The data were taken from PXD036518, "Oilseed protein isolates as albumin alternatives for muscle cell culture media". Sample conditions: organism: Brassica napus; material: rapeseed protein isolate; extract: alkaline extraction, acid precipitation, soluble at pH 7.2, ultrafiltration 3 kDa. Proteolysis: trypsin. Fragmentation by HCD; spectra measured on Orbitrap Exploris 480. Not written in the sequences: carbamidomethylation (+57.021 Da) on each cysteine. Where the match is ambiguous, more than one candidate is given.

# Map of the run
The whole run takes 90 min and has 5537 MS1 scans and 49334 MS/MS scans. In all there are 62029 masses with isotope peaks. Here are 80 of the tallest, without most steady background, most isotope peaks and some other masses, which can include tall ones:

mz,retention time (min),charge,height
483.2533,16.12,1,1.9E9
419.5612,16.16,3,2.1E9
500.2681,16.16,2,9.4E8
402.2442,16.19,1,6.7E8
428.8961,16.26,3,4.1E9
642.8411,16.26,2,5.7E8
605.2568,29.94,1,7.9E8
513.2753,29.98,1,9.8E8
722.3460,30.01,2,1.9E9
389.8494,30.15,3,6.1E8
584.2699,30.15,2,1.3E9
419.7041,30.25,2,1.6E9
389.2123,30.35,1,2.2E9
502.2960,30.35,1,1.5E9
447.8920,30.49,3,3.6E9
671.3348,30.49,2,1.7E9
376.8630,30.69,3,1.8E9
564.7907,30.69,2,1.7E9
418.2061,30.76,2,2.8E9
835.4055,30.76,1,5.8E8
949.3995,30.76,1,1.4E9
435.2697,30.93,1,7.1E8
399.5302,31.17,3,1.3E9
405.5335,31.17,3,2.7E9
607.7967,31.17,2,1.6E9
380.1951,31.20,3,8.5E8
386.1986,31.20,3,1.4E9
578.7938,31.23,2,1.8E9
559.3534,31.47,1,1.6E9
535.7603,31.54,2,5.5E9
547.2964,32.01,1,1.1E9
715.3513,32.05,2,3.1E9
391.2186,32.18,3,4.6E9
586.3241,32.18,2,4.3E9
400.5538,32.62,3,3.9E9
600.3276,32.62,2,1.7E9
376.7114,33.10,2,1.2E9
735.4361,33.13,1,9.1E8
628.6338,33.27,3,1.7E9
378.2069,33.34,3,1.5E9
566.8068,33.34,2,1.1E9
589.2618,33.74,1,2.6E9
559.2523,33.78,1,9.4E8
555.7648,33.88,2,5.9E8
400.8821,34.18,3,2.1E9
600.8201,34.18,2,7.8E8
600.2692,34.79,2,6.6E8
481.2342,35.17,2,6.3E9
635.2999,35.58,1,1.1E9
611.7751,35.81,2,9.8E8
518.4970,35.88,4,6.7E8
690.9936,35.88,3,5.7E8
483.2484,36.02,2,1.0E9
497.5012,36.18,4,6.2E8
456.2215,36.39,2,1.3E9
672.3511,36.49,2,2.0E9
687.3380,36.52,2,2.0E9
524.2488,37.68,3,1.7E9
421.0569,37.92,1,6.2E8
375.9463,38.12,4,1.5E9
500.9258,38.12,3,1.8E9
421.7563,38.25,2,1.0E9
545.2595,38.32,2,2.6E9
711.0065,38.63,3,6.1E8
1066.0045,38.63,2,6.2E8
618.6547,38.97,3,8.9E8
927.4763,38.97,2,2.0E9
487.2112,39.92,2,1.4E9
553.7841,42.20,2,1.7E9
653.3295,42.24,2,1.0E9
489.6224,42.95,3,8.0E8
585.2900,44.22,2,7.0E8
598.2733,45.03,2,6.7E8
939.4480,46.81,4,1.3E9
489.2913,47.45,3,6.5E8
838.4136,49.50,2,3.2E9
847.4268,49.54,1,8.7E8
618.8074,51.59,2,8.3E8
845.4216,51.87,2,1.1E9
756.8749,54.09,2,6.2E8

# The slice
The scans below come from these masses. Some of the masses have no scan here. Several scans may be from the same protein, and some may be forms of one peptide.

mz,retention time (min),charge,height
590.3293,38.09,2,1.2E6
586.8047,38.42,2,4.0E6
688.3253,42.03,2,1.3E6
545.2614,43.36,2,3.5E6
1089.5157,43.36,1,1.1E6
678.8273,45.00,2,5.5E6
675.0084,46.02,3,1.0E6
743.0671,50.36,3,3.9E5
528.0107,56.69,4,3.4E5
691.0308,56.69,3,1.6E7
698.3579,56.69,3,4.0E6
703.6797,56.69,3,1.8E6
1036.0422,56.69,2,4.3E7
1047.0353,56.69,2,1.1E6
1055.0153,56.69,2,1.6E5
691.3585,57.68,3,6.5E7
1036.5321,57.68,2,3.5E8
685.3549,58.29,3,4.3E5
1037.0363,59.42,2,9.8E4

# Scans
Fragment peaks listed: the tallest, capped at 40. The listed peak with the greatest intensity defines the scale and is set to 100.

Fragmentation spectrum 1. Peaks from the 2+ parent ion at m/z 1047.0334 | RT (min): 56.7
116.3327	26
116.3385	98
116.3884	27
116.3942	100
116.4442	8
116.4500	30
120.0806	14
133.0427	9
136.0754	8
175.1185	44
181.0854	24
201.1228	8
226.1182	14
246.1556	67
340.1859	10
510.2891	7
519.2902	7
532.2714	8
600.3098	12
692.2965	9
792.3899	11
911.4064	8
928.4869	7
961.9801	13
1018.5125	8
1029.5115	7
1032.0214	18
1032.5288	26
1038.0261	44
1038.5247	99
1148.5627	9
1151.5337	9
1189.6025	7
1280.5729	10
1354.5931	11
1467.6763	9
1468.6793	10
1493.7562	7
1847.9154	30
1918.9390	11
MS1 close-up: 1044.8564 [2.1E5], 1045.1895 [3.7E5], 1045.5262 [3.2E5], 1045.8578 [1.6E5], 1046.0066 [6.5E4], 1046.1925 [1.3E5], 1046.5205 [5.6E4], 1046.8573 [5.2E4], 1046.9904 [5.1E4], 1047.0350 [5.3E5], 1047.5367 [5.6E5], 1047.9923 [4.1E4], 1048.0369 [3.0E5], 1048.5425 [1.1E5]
Matched peaks:
y1+	175.12
y2+	246.16
y5+	600.31
y8+	928.49
y10+	1148.56
y17++	961.98
y18++	1018.51
b5+	532.27
b14+	1493.76
b17+	1847.92
b18+	1918.94
precursor-H2O++	1038.03
precursor-NH3++	1038.52
IS internal	201.12
PQ internal	226.12
imm(Y)	136.08
Assignment: GLPLEVISNGYQISPQEAR + a sodium ion in place of a proton (+21.982 Da) (site open), probability 40%
Protein: Cruciferin CRU4 (CRU4, P33522), if the peptide is right

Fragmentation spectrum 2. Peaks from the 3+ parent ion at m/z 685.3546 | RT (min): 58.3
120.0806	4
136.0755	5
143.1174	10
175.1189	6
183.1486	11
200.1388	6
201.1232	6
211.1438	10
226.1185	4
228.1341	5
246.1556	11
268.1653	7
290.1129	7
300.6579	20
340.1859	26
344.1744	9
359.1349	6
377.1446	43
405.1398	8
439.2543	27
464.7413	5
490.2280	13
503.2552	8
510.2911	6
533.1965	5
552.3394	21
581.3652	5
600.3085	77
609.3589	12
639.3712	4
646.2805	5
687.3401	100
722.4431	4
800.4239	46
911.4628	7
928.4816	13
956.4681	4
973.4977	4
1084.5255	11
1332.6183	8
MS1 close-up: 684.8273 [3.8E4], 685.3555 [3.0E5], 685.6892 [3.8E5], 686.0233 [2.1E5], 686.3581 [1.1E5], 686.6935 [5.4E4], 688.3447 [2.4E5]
Matched peaks:
y1+	175.12
y2+	246.16
y4+	503.26
y5+	600.31
y5++	300.66
y6+	687.34
y6++	344.17
y7+	800.42
y8+	928.48
y8++	464.74
y12+	1332.62
b3+	268.17
b5+	510.29
b6+	609.36
b7+	722.44
y8-NH3+	911.46
a2+	143.12
a6+	581.37
LP-CO internal	183.15
IS internal	201.12
LP internal	211.14
PQ internal	226.12
PLE internal	340.19
SN(-17.03)GY internal	405.14
PLEV internal	439.25
PLEVI internal	552.34
PLEVIS internal	639.37
imm(Y)	136.08
Assignment: GLPLEVISN(-17.03)GYQISPQEAR, probability 70%
Protein: Cruciferin CRU4 (CRU4, P33522), if the peptide is right

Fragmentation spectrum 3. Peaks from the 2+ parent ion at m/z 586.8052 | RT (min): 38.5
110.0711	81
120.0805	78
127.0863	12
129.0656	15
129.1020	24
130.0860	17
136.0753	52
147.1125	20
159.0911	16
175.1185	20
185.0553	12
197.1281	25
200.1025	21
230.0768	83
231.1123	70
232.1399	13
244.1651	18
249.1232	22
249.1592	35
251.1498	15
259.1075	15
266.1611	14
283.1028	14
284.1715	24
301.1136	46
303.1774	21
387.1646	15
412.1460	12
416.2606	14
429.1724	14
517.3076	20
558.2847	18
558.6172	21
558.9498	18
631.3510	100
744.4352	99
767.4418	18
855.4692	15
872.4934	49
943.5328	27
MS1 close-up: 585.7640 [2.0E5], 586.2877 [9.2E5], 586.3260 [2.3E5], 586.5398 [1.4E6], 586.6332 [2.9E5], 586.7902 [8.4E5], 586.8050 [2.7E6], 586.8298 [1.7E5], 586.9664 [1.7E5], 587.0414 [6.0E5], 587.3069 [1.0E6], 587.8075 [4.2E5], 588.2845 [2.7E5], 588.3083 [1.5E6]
Matched peaks:
y1+	175.12
y2+	232.14
y3+	303.18
y4+	416.26
y5+	517.31
y6+	631.35
y7+	744.44
y8+	872.49
y9+	943.53
b2+	230.08
b3+	301.11
b4+	429.17
y8-NH3+	855.47
b3-H2O+	283.10
b4-NH3+	412.15
AG internal	129.07
AQ internal	200.10
Assignment: DNAQINTLAGR, probability 99%
Protein: Cruciferin CRU4 (CRU4, P33522)

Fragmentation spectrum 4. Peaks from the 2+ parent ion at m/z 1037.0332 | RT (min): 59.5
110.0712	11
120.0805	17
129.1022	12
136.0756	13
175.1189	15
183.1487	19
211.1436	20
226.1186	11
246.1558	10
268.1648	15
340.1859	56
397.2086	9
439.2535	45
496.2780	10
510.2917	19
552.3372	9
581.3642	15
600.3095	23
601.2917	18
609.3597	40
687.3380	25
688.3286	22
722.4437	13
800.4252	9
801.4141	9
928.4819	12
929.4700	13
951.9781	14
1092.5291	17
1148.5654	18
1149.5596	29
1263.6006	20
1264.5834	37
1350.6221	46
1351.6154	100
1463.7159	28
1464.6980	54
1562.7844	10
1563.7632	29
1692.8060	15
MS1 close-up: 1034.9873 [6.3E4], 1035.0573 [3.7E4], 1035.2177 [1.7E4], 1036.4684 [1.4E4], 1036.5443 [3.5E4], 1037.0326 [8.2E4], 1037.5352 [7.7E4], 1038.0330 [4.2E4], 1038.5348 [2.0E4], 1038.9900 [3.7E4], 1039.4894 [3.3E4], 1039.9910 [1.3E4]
Matched peaks:
y1+	175.12
y2+	246.16
y5+	600.31
y6+	687.34
y7+	800.43
y8+	929.47
y9+	1092.53
y10+	1149.56
y11+	1264.58
y12+	1351.62
y13+	1464.70
y14+	1563.76
y15+	1692.81
y17++	951.98
b3+	268.16
b5+	510.29
b6+	609.36
b7+	722.44
a6+	581.36
LP-CO internal	183.15
LP internal	211.14
PQ internal	226.12
PLE internal	340.19
PLEV internal	439.25
PLEVI internal	552.34
imm(Y)	136.08
Assignment: GLPLEVISN(+0.98)GYQ(+0.98)ISPQEAR, probability 70%; GLPLEVISN(+0.98)GYQISPQ(+0.98)EAR, probability 25%
Protein: Cruciferin CRU4 (CRU4, P33522)

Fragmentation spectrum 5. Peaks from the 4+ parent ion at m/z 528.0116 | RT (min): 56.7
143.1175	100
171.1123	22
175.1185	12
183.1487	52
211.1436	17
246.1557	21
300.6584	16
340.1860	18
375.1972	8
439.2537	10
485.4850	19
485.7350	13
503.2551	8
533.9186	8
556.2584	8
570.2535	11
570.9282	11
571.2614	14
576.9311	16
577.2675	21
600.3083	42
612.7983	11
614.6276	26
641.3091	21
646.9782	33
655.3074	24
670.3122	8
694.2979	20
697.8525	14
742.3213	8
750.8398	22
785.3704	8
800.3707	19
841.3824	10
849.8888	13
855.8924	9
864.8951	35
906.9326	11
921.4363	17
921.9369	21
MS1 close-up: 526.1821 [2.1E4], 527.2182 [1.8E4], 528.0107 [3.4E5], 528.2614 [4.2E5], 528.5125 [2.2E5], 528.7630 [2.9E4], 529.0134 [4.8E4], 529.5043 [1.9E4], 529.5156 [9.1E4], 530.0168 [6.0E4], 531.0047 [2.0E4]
Matched peaks: -
Assignment: no peptide assigned

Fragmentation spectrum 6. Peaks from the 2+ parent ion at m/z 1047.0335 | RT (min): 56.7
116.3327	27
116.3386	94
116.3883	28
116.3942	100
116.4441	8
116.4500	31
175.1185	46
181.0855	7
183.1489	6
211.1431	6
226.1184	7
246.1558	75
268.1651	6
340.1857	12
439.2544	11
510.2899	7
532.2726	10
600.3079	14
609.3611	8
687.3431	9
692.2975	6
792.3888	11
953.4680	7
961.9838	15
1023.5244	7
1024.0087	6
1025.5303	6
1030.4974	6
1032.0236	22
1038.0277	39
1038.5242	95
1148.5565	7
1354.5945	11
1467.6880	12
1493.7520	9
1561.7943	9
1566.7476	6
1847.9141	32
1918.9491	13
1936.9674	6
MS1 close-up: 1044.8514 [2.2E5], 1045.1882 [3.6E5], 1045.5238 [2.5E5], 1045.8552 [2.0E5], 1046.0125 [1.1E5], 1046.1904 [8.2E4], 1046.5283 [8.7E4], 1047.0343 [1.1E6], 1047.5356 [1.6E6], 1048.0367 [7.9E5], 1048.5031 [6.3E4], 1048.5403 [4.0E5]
Matched peaks:
y1+	175.12
y2+	246.16
y5+	600.31
y6+	687.34
y14+	1561.79
y17++	961.98
b3+	268.17
b5+	532.27
b14+	1493.75
b17+	1847.91
b18+	1918.95
y17-NH3++	953.47
precursor-H2O++	1038.03
precursor-NH3++	1038.52
LP-CO internal	183.15
LP internal	211.14
PQ internal	226.12
Assignment: GLPLEVISNGYQISPQEAR + a sodium ion in place of a proton (+21.982 Da) (site open), probability 40%
Protein: Cruciferin CRU4 (CRU4, P33522), if the peptide is right

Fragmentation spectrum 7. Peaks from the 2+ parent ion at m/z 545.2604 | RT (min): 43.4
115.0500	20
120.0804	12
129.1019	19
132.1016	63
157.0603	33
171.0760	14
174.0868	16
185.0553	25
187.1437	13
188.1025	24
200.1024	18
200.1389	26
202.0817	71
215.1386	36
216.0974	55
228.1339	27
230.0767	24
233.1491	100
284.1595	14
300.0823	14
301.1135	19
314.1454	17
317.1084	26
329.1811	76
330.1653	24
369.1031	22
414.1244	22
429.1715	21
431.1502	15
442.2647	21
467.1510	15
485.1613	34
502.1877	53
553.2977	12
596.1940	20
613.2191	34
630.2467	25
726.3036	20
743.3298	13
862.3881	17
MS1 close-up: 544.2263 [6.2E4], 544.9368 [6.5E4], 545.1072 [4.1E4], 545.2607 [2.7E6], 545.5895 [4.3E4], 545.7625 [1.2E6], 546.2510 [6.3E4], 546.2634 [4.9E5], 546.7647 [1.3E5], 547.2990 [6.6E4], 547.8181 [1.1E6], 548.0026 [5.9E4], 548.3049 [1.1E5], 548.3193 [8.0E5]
Matched peaks:
y1+	132.10
y2+	233.15
b2+	202.08
b3+	317.11
b4+	431.15
b5+	502.19
b6+	630.25
b7+	743.33
y2-H2O+	215.14
y3-H2O+	329.18
y3-NH3+	330.17
y4-H2O+	442.26
b2-NH3+	185.06
b3-NH3+	300.08
b4-NH3+	414.12
b5-NH3+	485.16
b6-NH3+	613.22
b7-NH3+	726.30
a2+	174.09
NT-CO internal	188.10
AQ internal	200.10
IN-CO internal	200.14
NT internal	216.10
IN internal	228.13
ND internal	230.08
DNA internal	301.11
NAQ internal	314.15
DNAQ internal	429.17
Assignment: SNDNAQINTL, probability 99%
Protein: Cruciferin CRU4 (CRU4, P33522)

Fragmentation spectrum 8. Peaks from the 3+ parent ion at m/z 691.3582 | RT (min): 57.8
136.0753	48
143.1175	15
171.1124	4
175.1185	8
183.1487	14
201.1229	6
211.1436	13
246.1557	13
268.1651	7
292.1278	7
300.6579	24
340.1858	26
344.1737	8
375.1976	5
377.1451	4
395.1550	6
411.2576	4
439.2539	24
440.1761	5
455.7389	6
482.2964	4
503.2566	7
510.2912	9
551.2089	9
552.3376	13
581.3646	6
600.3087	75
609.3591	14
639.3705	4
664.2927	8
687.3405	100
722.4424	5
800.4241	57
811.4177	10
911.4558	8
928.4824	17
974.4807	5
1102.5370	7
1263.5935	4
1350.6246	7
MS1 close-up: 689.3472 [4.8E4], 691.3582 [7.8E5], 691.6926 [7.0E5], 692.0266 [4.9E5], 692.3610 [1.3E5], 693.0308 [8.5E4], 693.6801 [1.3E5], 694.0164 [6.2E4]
Matched peaks:
y1+	175.12
y2+	246.16
y3+	375.20
y4+	503.26
y5+	600.31
y5++	300.66
y6+	687.34
y6++	344.17
y7+	800.42
y8+	928.48
y11+	1263.59
y12+	1350.62
b2+	171.11
b3+	268.17
b5+	510.29
b6+	609.36
b7+	722.44
y8-NH3+	911.46
y8-H2O++	455.74
a2+	143.12
a5+	482.30
a6+	581.36
LP-CO internal	183.15
IS internal	201.12
LP internal	211.14
YQ internal	292.13
PLE internal	340.19
PLEV internal	439.25
PLEVI internal	552.34
PLEVIS internal	639.37
imm(Y)	136.08
Assignment: GLPLEVISN(+0.98)GYQISPQEAR, probability 95%
Protein: Cruciferin CRU4 (CRU4, P33522)

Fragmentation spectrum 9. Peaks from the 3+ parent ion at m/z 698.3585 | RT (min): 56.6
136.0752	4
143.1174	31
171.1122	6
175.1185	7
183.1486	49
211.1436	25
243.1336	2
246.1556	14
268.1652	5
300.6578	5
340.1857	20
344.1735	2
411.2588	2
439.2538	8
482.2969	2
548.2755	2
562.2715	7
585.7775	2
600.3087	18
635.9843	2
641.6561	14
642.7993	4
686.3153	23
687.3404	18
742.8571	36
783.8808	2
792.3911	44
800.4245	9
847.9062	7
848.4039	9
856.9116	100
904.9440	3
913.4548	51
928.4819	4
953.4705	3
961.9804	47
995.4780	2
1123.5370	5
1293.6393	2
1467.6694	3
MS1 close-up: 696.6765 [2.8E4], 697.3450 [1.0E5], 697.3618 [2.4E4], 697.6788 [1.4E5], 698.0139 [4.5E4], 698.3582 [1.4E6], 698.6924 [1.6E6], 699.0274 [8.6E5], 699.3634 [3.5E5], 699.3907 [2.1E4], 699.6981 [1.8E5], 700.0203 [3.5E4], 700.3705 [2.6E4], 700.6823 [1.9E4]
Matched peaks: -
Assignment: unidentified

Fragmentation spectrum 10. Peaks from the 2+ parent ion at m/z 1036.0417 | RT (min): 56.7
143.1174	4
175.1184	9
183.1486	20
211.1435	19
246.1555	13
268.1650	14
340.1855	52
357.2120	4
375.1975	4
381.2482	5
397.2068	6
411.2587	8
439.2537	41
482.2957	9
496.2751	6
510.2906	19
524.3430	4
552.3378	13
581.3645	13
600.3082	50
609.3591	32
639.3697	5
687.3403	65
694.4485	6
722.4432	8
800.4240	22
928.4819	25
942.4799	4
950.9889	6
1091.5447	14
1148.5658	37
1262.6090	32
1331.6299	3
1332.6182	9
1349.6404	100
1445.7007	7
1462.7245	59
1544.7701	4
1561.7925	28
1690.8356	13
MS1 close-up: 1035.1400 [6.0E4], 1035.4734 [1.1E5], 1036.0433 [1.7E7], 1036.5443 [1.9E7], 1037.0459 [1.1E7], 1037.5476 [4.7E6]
Relative to scan 8, this peptide measures about 0.98 Da lighter. The peaks in common include that scan's b7+, y1+, y2+, y3+, y5+, y6+, y7+ and y8+. Shifted by that mass: that scan's y11+ to 1262.61, y12+ to 1349.64.
Matched peaks:
y1+	175.12
y2+	246.16
y3+	375.20
y5+	600.31
y6+	687.34
y7+	800.42
y8+	928.48
y9+	1091.54
y10+	1148.57
y11+	1262.61
y12+	1349.64
y13+	1462.72
y14+	1561.79
y15+	1690.84
y17++	950.99
b3+	268.17
b4+	381.25
b5+	510.29
b6+	609.36
b7+	722.44
y12-H2O+	1331.63
y12-NH3+	1332.62
y13-NH3+	1445.70
y14-NH3+	1544.77
y17-NH3++	942.48
a2+	143.12
a5+	482.30
a6+	581.36
a7+	694.45
LP-CO internal	183.15
LP internal	211.14
PLE internal	340.19
PLEV internal	439.25
PLEVI internal	552.34
PLEVIS internal	639.37
Assignment: GLPLEVISNGYQISPQEAR, probability 99%
Protein: Cruciferin CRU4 (CRU4, P33522)

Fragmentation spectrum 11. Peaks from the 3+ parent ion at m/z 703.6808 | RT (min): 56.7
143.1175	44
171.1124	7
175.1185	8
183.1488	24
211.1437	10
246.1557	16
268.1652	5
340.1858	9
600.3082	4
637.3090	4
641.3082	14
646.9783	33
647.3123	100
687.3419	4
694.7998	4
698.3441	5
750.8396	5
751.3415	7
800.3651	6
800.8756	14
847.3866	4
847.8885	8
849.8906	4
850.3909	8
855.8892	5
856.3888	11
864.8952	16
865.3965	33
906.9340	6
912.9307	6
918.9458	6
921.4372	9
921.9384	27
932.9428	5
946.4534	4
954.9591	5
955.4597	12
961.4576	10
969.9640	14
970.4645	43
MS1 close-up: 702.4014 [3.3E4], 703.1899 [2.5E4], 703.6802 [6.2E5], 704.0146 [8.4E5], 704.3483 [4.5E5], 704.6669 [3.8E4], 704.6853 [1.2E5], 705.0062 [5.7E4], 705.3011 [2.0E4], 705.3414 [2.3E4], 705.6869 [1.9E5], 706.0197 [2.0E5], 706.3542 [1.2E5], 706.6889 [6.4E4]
Relative to scan 10, the neutral mass is about 37.95 Da heavier. Recurring here: scan 10's b3+, y1+, y2+, y5+ and y6+. Moved by the same mass, divided by the ion's charge: that scan's b6+ to 647.31, y17++ to 969.96.
Matched peaks:
y1+	175.12
y2+	246.16
y5+	600.31
y6+	687.34
y15++	864.90
y16++	921.44
y17++	969.96
y17+++	646.98
b2+	171.11
b3+	268.17
b6+	647.31
b9+	961.46
y15-H2O++	855.89
y15-NH3++	856.39
y16-NH3++	912.93
a2+	143.12
LP-CO internal	183.15
LP internal	211.14
y15++ isotope	865.40
Assignment: GLPLEVISNGYQISPQEAR and a calcium ion in place of two protons (+37.947 Da), position not fixed by the fragments, probability 90%
Protein: Cruciferin CRU4 (CRU4, P33522)

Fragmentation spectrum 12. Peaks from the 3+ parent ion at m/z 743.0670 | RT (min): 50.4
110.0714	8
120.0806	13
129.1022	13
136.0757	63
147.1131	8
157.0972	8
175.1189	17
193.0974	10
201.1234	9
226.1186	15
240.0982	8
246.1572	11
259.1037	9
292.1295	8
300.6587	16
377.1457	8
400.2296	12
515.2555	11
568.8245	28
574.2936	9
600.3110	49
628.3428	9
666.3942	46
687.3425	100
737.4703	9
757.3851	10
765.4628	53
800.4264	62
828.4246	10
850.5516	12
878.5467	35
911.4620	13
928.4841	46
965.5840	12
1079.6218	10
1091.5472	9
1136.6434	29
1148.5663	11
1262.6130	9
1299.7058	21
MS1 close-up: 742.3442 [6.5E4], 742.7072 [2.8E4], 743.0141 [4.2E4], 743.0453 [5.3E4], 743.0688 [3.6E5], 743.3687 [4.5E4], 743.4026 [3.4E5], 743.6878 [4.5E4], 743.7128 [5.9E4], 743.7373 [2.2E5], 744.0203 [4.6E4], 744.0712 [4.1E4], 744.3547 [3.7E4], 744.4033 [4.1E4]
Against scan 10, this peptide measures about 156.11 Da heavier. Shared peaks include scan 10's y2+, y5+, y6+, y7+, y8+, y9+, y10+ and y11+. Moved by the same mass: that scan's b5+ to 666.39 (b6+ here), b6+ to 765.46 (b7+ here), b7+ to 878.55 (b8+ here).
Matched peaks:
y1+	175.12
y2+	246.16
y5+	600.31
y5++	300.66
y6+	687.34
y7+	800.43
y8+	928.48
y9+	1091.55
y10+	1148.57
y11+	1262.61
b6+	666.39
b7+	765.46
b8+	878.55
b9+	965.58
b10+	1079.62
b11+	1136.64
b11++	568.82
b12+	1299.71
y8-NH3+	911.46
a7+	737.47
a8+	850.55
IS internal	201.12
PQ internal	226.12
SNG internal	259.10
YQ internal	292.13
imm(Y)	136.08
Assignment: RGLPLEVISNGYQISPQEAR, probability 99%
Protein: Cruciferin CRU4 (CRU4, P33522)

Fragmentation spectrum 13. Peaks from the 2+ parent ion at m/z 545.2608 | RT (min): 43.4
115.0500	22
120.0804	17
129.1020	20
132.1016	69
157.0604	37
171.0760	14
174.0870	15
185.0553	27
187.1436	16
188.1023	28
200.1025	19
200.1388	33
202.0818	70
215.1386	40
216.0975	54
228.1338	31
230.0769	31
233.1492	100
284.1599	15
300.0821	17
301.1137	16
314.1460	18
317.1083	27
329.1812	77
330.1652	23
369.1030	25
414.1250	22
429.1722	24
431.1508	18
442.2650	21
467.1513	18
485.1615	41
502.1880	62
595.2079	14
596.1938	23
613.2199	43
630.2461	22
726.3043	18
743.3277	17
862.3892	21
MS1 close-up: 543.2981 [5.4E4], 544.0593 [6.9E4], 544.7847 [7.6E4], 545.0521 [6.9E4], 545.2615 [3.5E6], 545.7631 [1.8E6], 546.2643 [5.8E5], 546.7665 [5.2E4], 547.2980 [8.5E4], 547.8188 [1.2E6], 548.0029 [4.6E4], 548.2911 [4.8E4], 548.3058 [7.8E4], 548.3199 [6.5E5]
The same precursor as scan 7 and at about the same time. Recurring here: that scan's b2+, b3+, b4+, b5+, b6+, b7+, y1+ and y2+.
Matched peaks:
y1+	132.10
y2+	233.15
b2+	202.08
b3+	317.11
b4+	431.15
b5+	502.19
b6+	630.25
b7+	743.33
y2-H2O+	215.14
y3-H2O+	329.18
y3-NH3+	330.17
y4-H2O+	442.27
b2-NH3+	185.06
b3-NH3+	300.08
b4-NH3+	414.13
b5-NH3+	485.16
b6-NH3+	613.22
b7-NH3+	726.30
a2+	174.09
NT-CO internal	188.10
AQ internal	200.10
IN-CO internal	200.14
NT internal	216.10
IN internal	228.13
ND internal	230.08
DNA internal	301.11
NAQ internal	314.15
DNAQ internal	429.17
Assignment: SNDNAQINTL, probability 99%
Protein: Cruciferin CRU4 (CRU4, P33522)

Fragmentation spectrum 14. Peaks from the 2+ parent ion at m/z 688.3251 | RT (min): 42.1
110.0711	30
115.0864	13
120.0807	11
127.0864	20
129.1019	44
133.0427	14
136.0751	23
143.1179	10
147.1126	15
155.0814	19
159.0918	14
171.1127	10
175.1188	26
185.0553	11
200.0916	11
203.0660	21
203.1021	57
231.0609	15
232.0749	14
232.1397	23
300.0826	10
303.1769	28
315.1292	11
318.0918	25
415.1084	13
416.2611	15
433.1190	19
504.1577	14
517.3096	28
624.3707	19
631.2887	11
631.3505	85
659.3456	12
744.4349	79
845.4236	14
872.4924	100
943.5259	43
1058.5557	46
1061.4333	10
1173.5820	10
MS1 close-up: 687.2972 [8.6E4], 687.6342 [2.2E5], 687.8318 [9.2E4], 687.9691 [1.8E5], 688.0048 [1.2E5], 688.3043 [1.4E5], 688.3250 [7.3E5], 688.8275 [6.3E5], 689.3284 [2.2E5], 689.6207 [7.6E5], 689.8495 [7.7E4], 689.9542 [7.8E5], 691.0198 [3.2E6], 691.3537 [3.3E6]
Against scan 3, this peptide measures about 203.04 Da heavier. Shared peaks include that scan's y2+, y3+, y4+, y5+, y6+, y7+, y8+ and y9+. Moved by the same mass: scan 3's b2+ to 433.12 (b4+ here), b3+ to 504.16 (b5+ here).
Matched peaks:
y1+	175.12
y2+	232.14
y3+	303.18
y4+	416.26
y5+	517.31
y6+	631.35
y7+	744.43
y8+	872.49
y9+	943.53
y10+	1058.56
y11+	1173.58
b2+	203.07
b3+	318.09
b4+	433.12
b5+	504.16
b2-H2O+	185.06
b3-H2O+	300.08
b4-H2O+	415.11
N(+0.98)D internal	231.06
N(+0.98)AQ internal	315.13
Assignment: SN(+0.98)DN(+0.98)AQINTLAGR, probability 98%
Protein: Cruciferin CRU4 (CRU4, P33522)

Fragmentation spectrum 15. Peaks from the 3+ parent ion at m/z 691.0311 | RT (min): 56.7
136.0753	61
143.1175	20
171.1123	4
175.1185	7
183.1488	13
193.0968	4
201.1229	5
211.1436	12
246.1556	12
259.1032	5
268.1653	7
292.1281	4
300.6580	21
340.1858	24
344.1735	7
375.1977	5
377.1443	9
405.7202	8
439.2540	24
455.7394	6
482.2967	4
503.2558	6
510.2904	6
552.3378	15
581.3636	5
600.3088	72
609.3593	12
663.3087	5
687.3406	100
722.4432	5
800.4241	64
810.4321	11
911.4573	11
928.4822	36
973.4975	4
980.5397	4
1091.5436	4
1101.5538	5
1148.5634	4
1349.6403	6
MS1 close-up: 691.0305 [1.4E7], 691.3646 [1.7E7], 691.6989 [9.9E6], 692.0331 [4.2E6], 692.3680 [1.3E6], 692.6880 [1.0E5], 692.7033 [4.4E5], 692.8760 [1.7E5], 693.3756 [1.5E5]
Same neutral mass as scan 10, at another charge and at about the same time. The peaks in common include scan 10's y3+, y5+, y6+, y7+, y8+, y9+, y10+ and y12+.
Matched peaks:
y1+	175.12
y2+	246.16
y3+	375.20
y4+	503.26
y5+	600.31
y5++	300.66
y6+	687.34
y6++	344.17
y7+	800.42
y8+	928.48
y9+	1091.54
y10+	1148.56
y12+	1349.64
b2+	171.11
b3+	268.17
b5+	510.29
b6+	609.36
b7+	722.44
b10+	980.54
y8-NH3+	911.46
y8-H2O++	455.74
a2+	143.12
a5+	482.30
a6+	581.36
LP-CO internal	183.15
IS internal	201.12
LP internal	211.14
SNG internal	259.10
YQ internal	292.13
PLE internal	340.19
PLEV internal	439.25
PLEVI internal	552.34
imm(Y)	136.08
Assignment: GLPLEVISNGYQISPQEAR, probability 99%
Protein: Cruciferin CRU4 (CRU4, P33522)

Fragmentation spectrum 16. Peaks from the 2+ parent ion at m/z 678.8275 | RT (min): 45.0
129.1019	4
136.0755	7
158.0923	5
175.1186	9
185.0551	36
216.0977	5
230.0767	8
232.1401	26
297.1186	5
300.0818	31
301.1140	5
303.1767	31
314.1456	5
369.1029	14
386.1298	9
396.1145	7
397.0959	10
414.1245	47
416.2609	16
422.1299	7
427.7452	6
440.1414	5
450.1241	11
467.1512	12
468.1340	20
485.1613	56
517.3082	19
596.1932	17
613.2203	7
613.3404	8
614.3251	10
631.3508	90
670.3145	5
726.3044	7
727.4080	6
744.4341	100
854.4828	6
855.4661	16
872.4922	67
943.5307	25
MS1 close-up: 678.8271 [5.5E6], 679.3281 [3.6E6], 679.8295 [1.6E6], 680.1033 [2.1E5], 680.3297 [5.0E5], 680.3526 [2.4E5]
Against scan 14, the neutral mass is about 19.00 Da lighter. Recurring here: scan 14's y2+, y3+, y4+, y5+, y6+, y7+, y8+ and y9+. Shifted by that mass: scan 14's b4+ to 414.12, b5+ to 485.16.
Matched peaks:
y1+	175.12
y2+	232.14
y3+	303.18
y4+	416.26
y5+	517.31
y6+	631.35
y7+	744.43
y8+	872.49
y9+	943.53
b2+	185.06
b3+	300.08
b4+	414.12
b5+	485.16
b6+	613.22
b7+	726.30
y1-NH3+	158.09
y6-H2O+	613.34
y6-NH3+	614.33
y7-NH3+	727.41
y8-H2O+	854.48
y8-NH3+	855.47
y8-H2O++	427.75
b4-H2O+	396.11
b4-NH3+	397.10
b5-H2O+	467.15
b5-NH3+	468.13
b6-NH3+	596.19
a4+	386.13
precursor-NH3++	670.31
NT internal	216.10
DN internal	230.08
DNA internal	301.11
NAQ internal	314.15
Assignment: SN(-17.03)DNAQINTLAGR, probability 75%
Protein: Cruciferin CRU4 (CRU4, P33522), if the peptide is right

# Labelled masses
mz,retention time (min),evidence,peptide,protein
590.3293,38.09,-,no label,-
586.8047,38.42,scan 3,DNAQINTLAGR,CRU4
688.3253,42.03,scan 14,SN(+0.98)DN(+0.98)AQINTLAGR,CRU4
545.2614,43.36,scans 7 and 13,SNDNAQINTL,CRU4
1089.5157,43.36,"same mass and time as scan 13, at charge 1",SNDNAQINTL,CRU4
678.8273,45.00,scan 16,SN(-17.03)DNAQINTLAGR (uncertain),"CRU4, if the peptide is right"
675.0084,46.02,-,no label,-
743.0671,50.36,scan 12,RGLPLEVISNGYQISPQEAR,CRU4
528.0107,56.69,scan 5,no label,-
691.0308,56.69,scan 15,GLPLEVISNGYQISPQEAR,CRU4
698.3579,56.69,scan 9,no label,-
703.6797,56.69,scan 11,"GLPLEVISNGYQISPQEAR and a calcium ion in place of two protons (+37.947 Da), position not fixed by the fragments",CRU4
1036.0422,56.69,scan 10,GLPLEVISNGYQISPQEAR,CRU4
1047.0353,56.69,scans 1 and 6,GLPLEVISNGYQISPQEAR with a sodium ion in place of a proton (+21.982 Da); the site is not settled (only a guess),"CRU4, if the peptide is right"
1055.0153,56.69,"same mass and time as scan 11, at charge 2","GLPLEVISNGYQISPQEAR and a calcium ion in place of two protons (+37.947 Da), position not fixed by the fragments",CRU4
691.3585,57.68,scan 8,GLPLEVISN(+0.98)GYQISPQEAR,CRU4
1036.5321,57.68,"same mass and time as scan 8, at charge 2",GLPLEVISN(+0.98)GYQISPQEAR,CRU4
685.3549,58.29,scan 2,GLPLEVISN(-17.03)GYQISPQEAR (uncertain),"CRU4, if the peptide is right"
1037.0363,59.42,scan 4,GLPLEVISN(+0.98)GYQ(+0.98)ISPQEAR (site uncertain),CRU4

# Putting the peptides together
- Scans 3, 4, 7, 8, 10, 11, 12, 13, 14 and 15: 5 peptides of Cruciferin CRU4 (CRU4, P33522). These scans cover residues 402-414 and 419-438 of its 465 residues. Scans 1, 2, 6 and 16 may belong here too.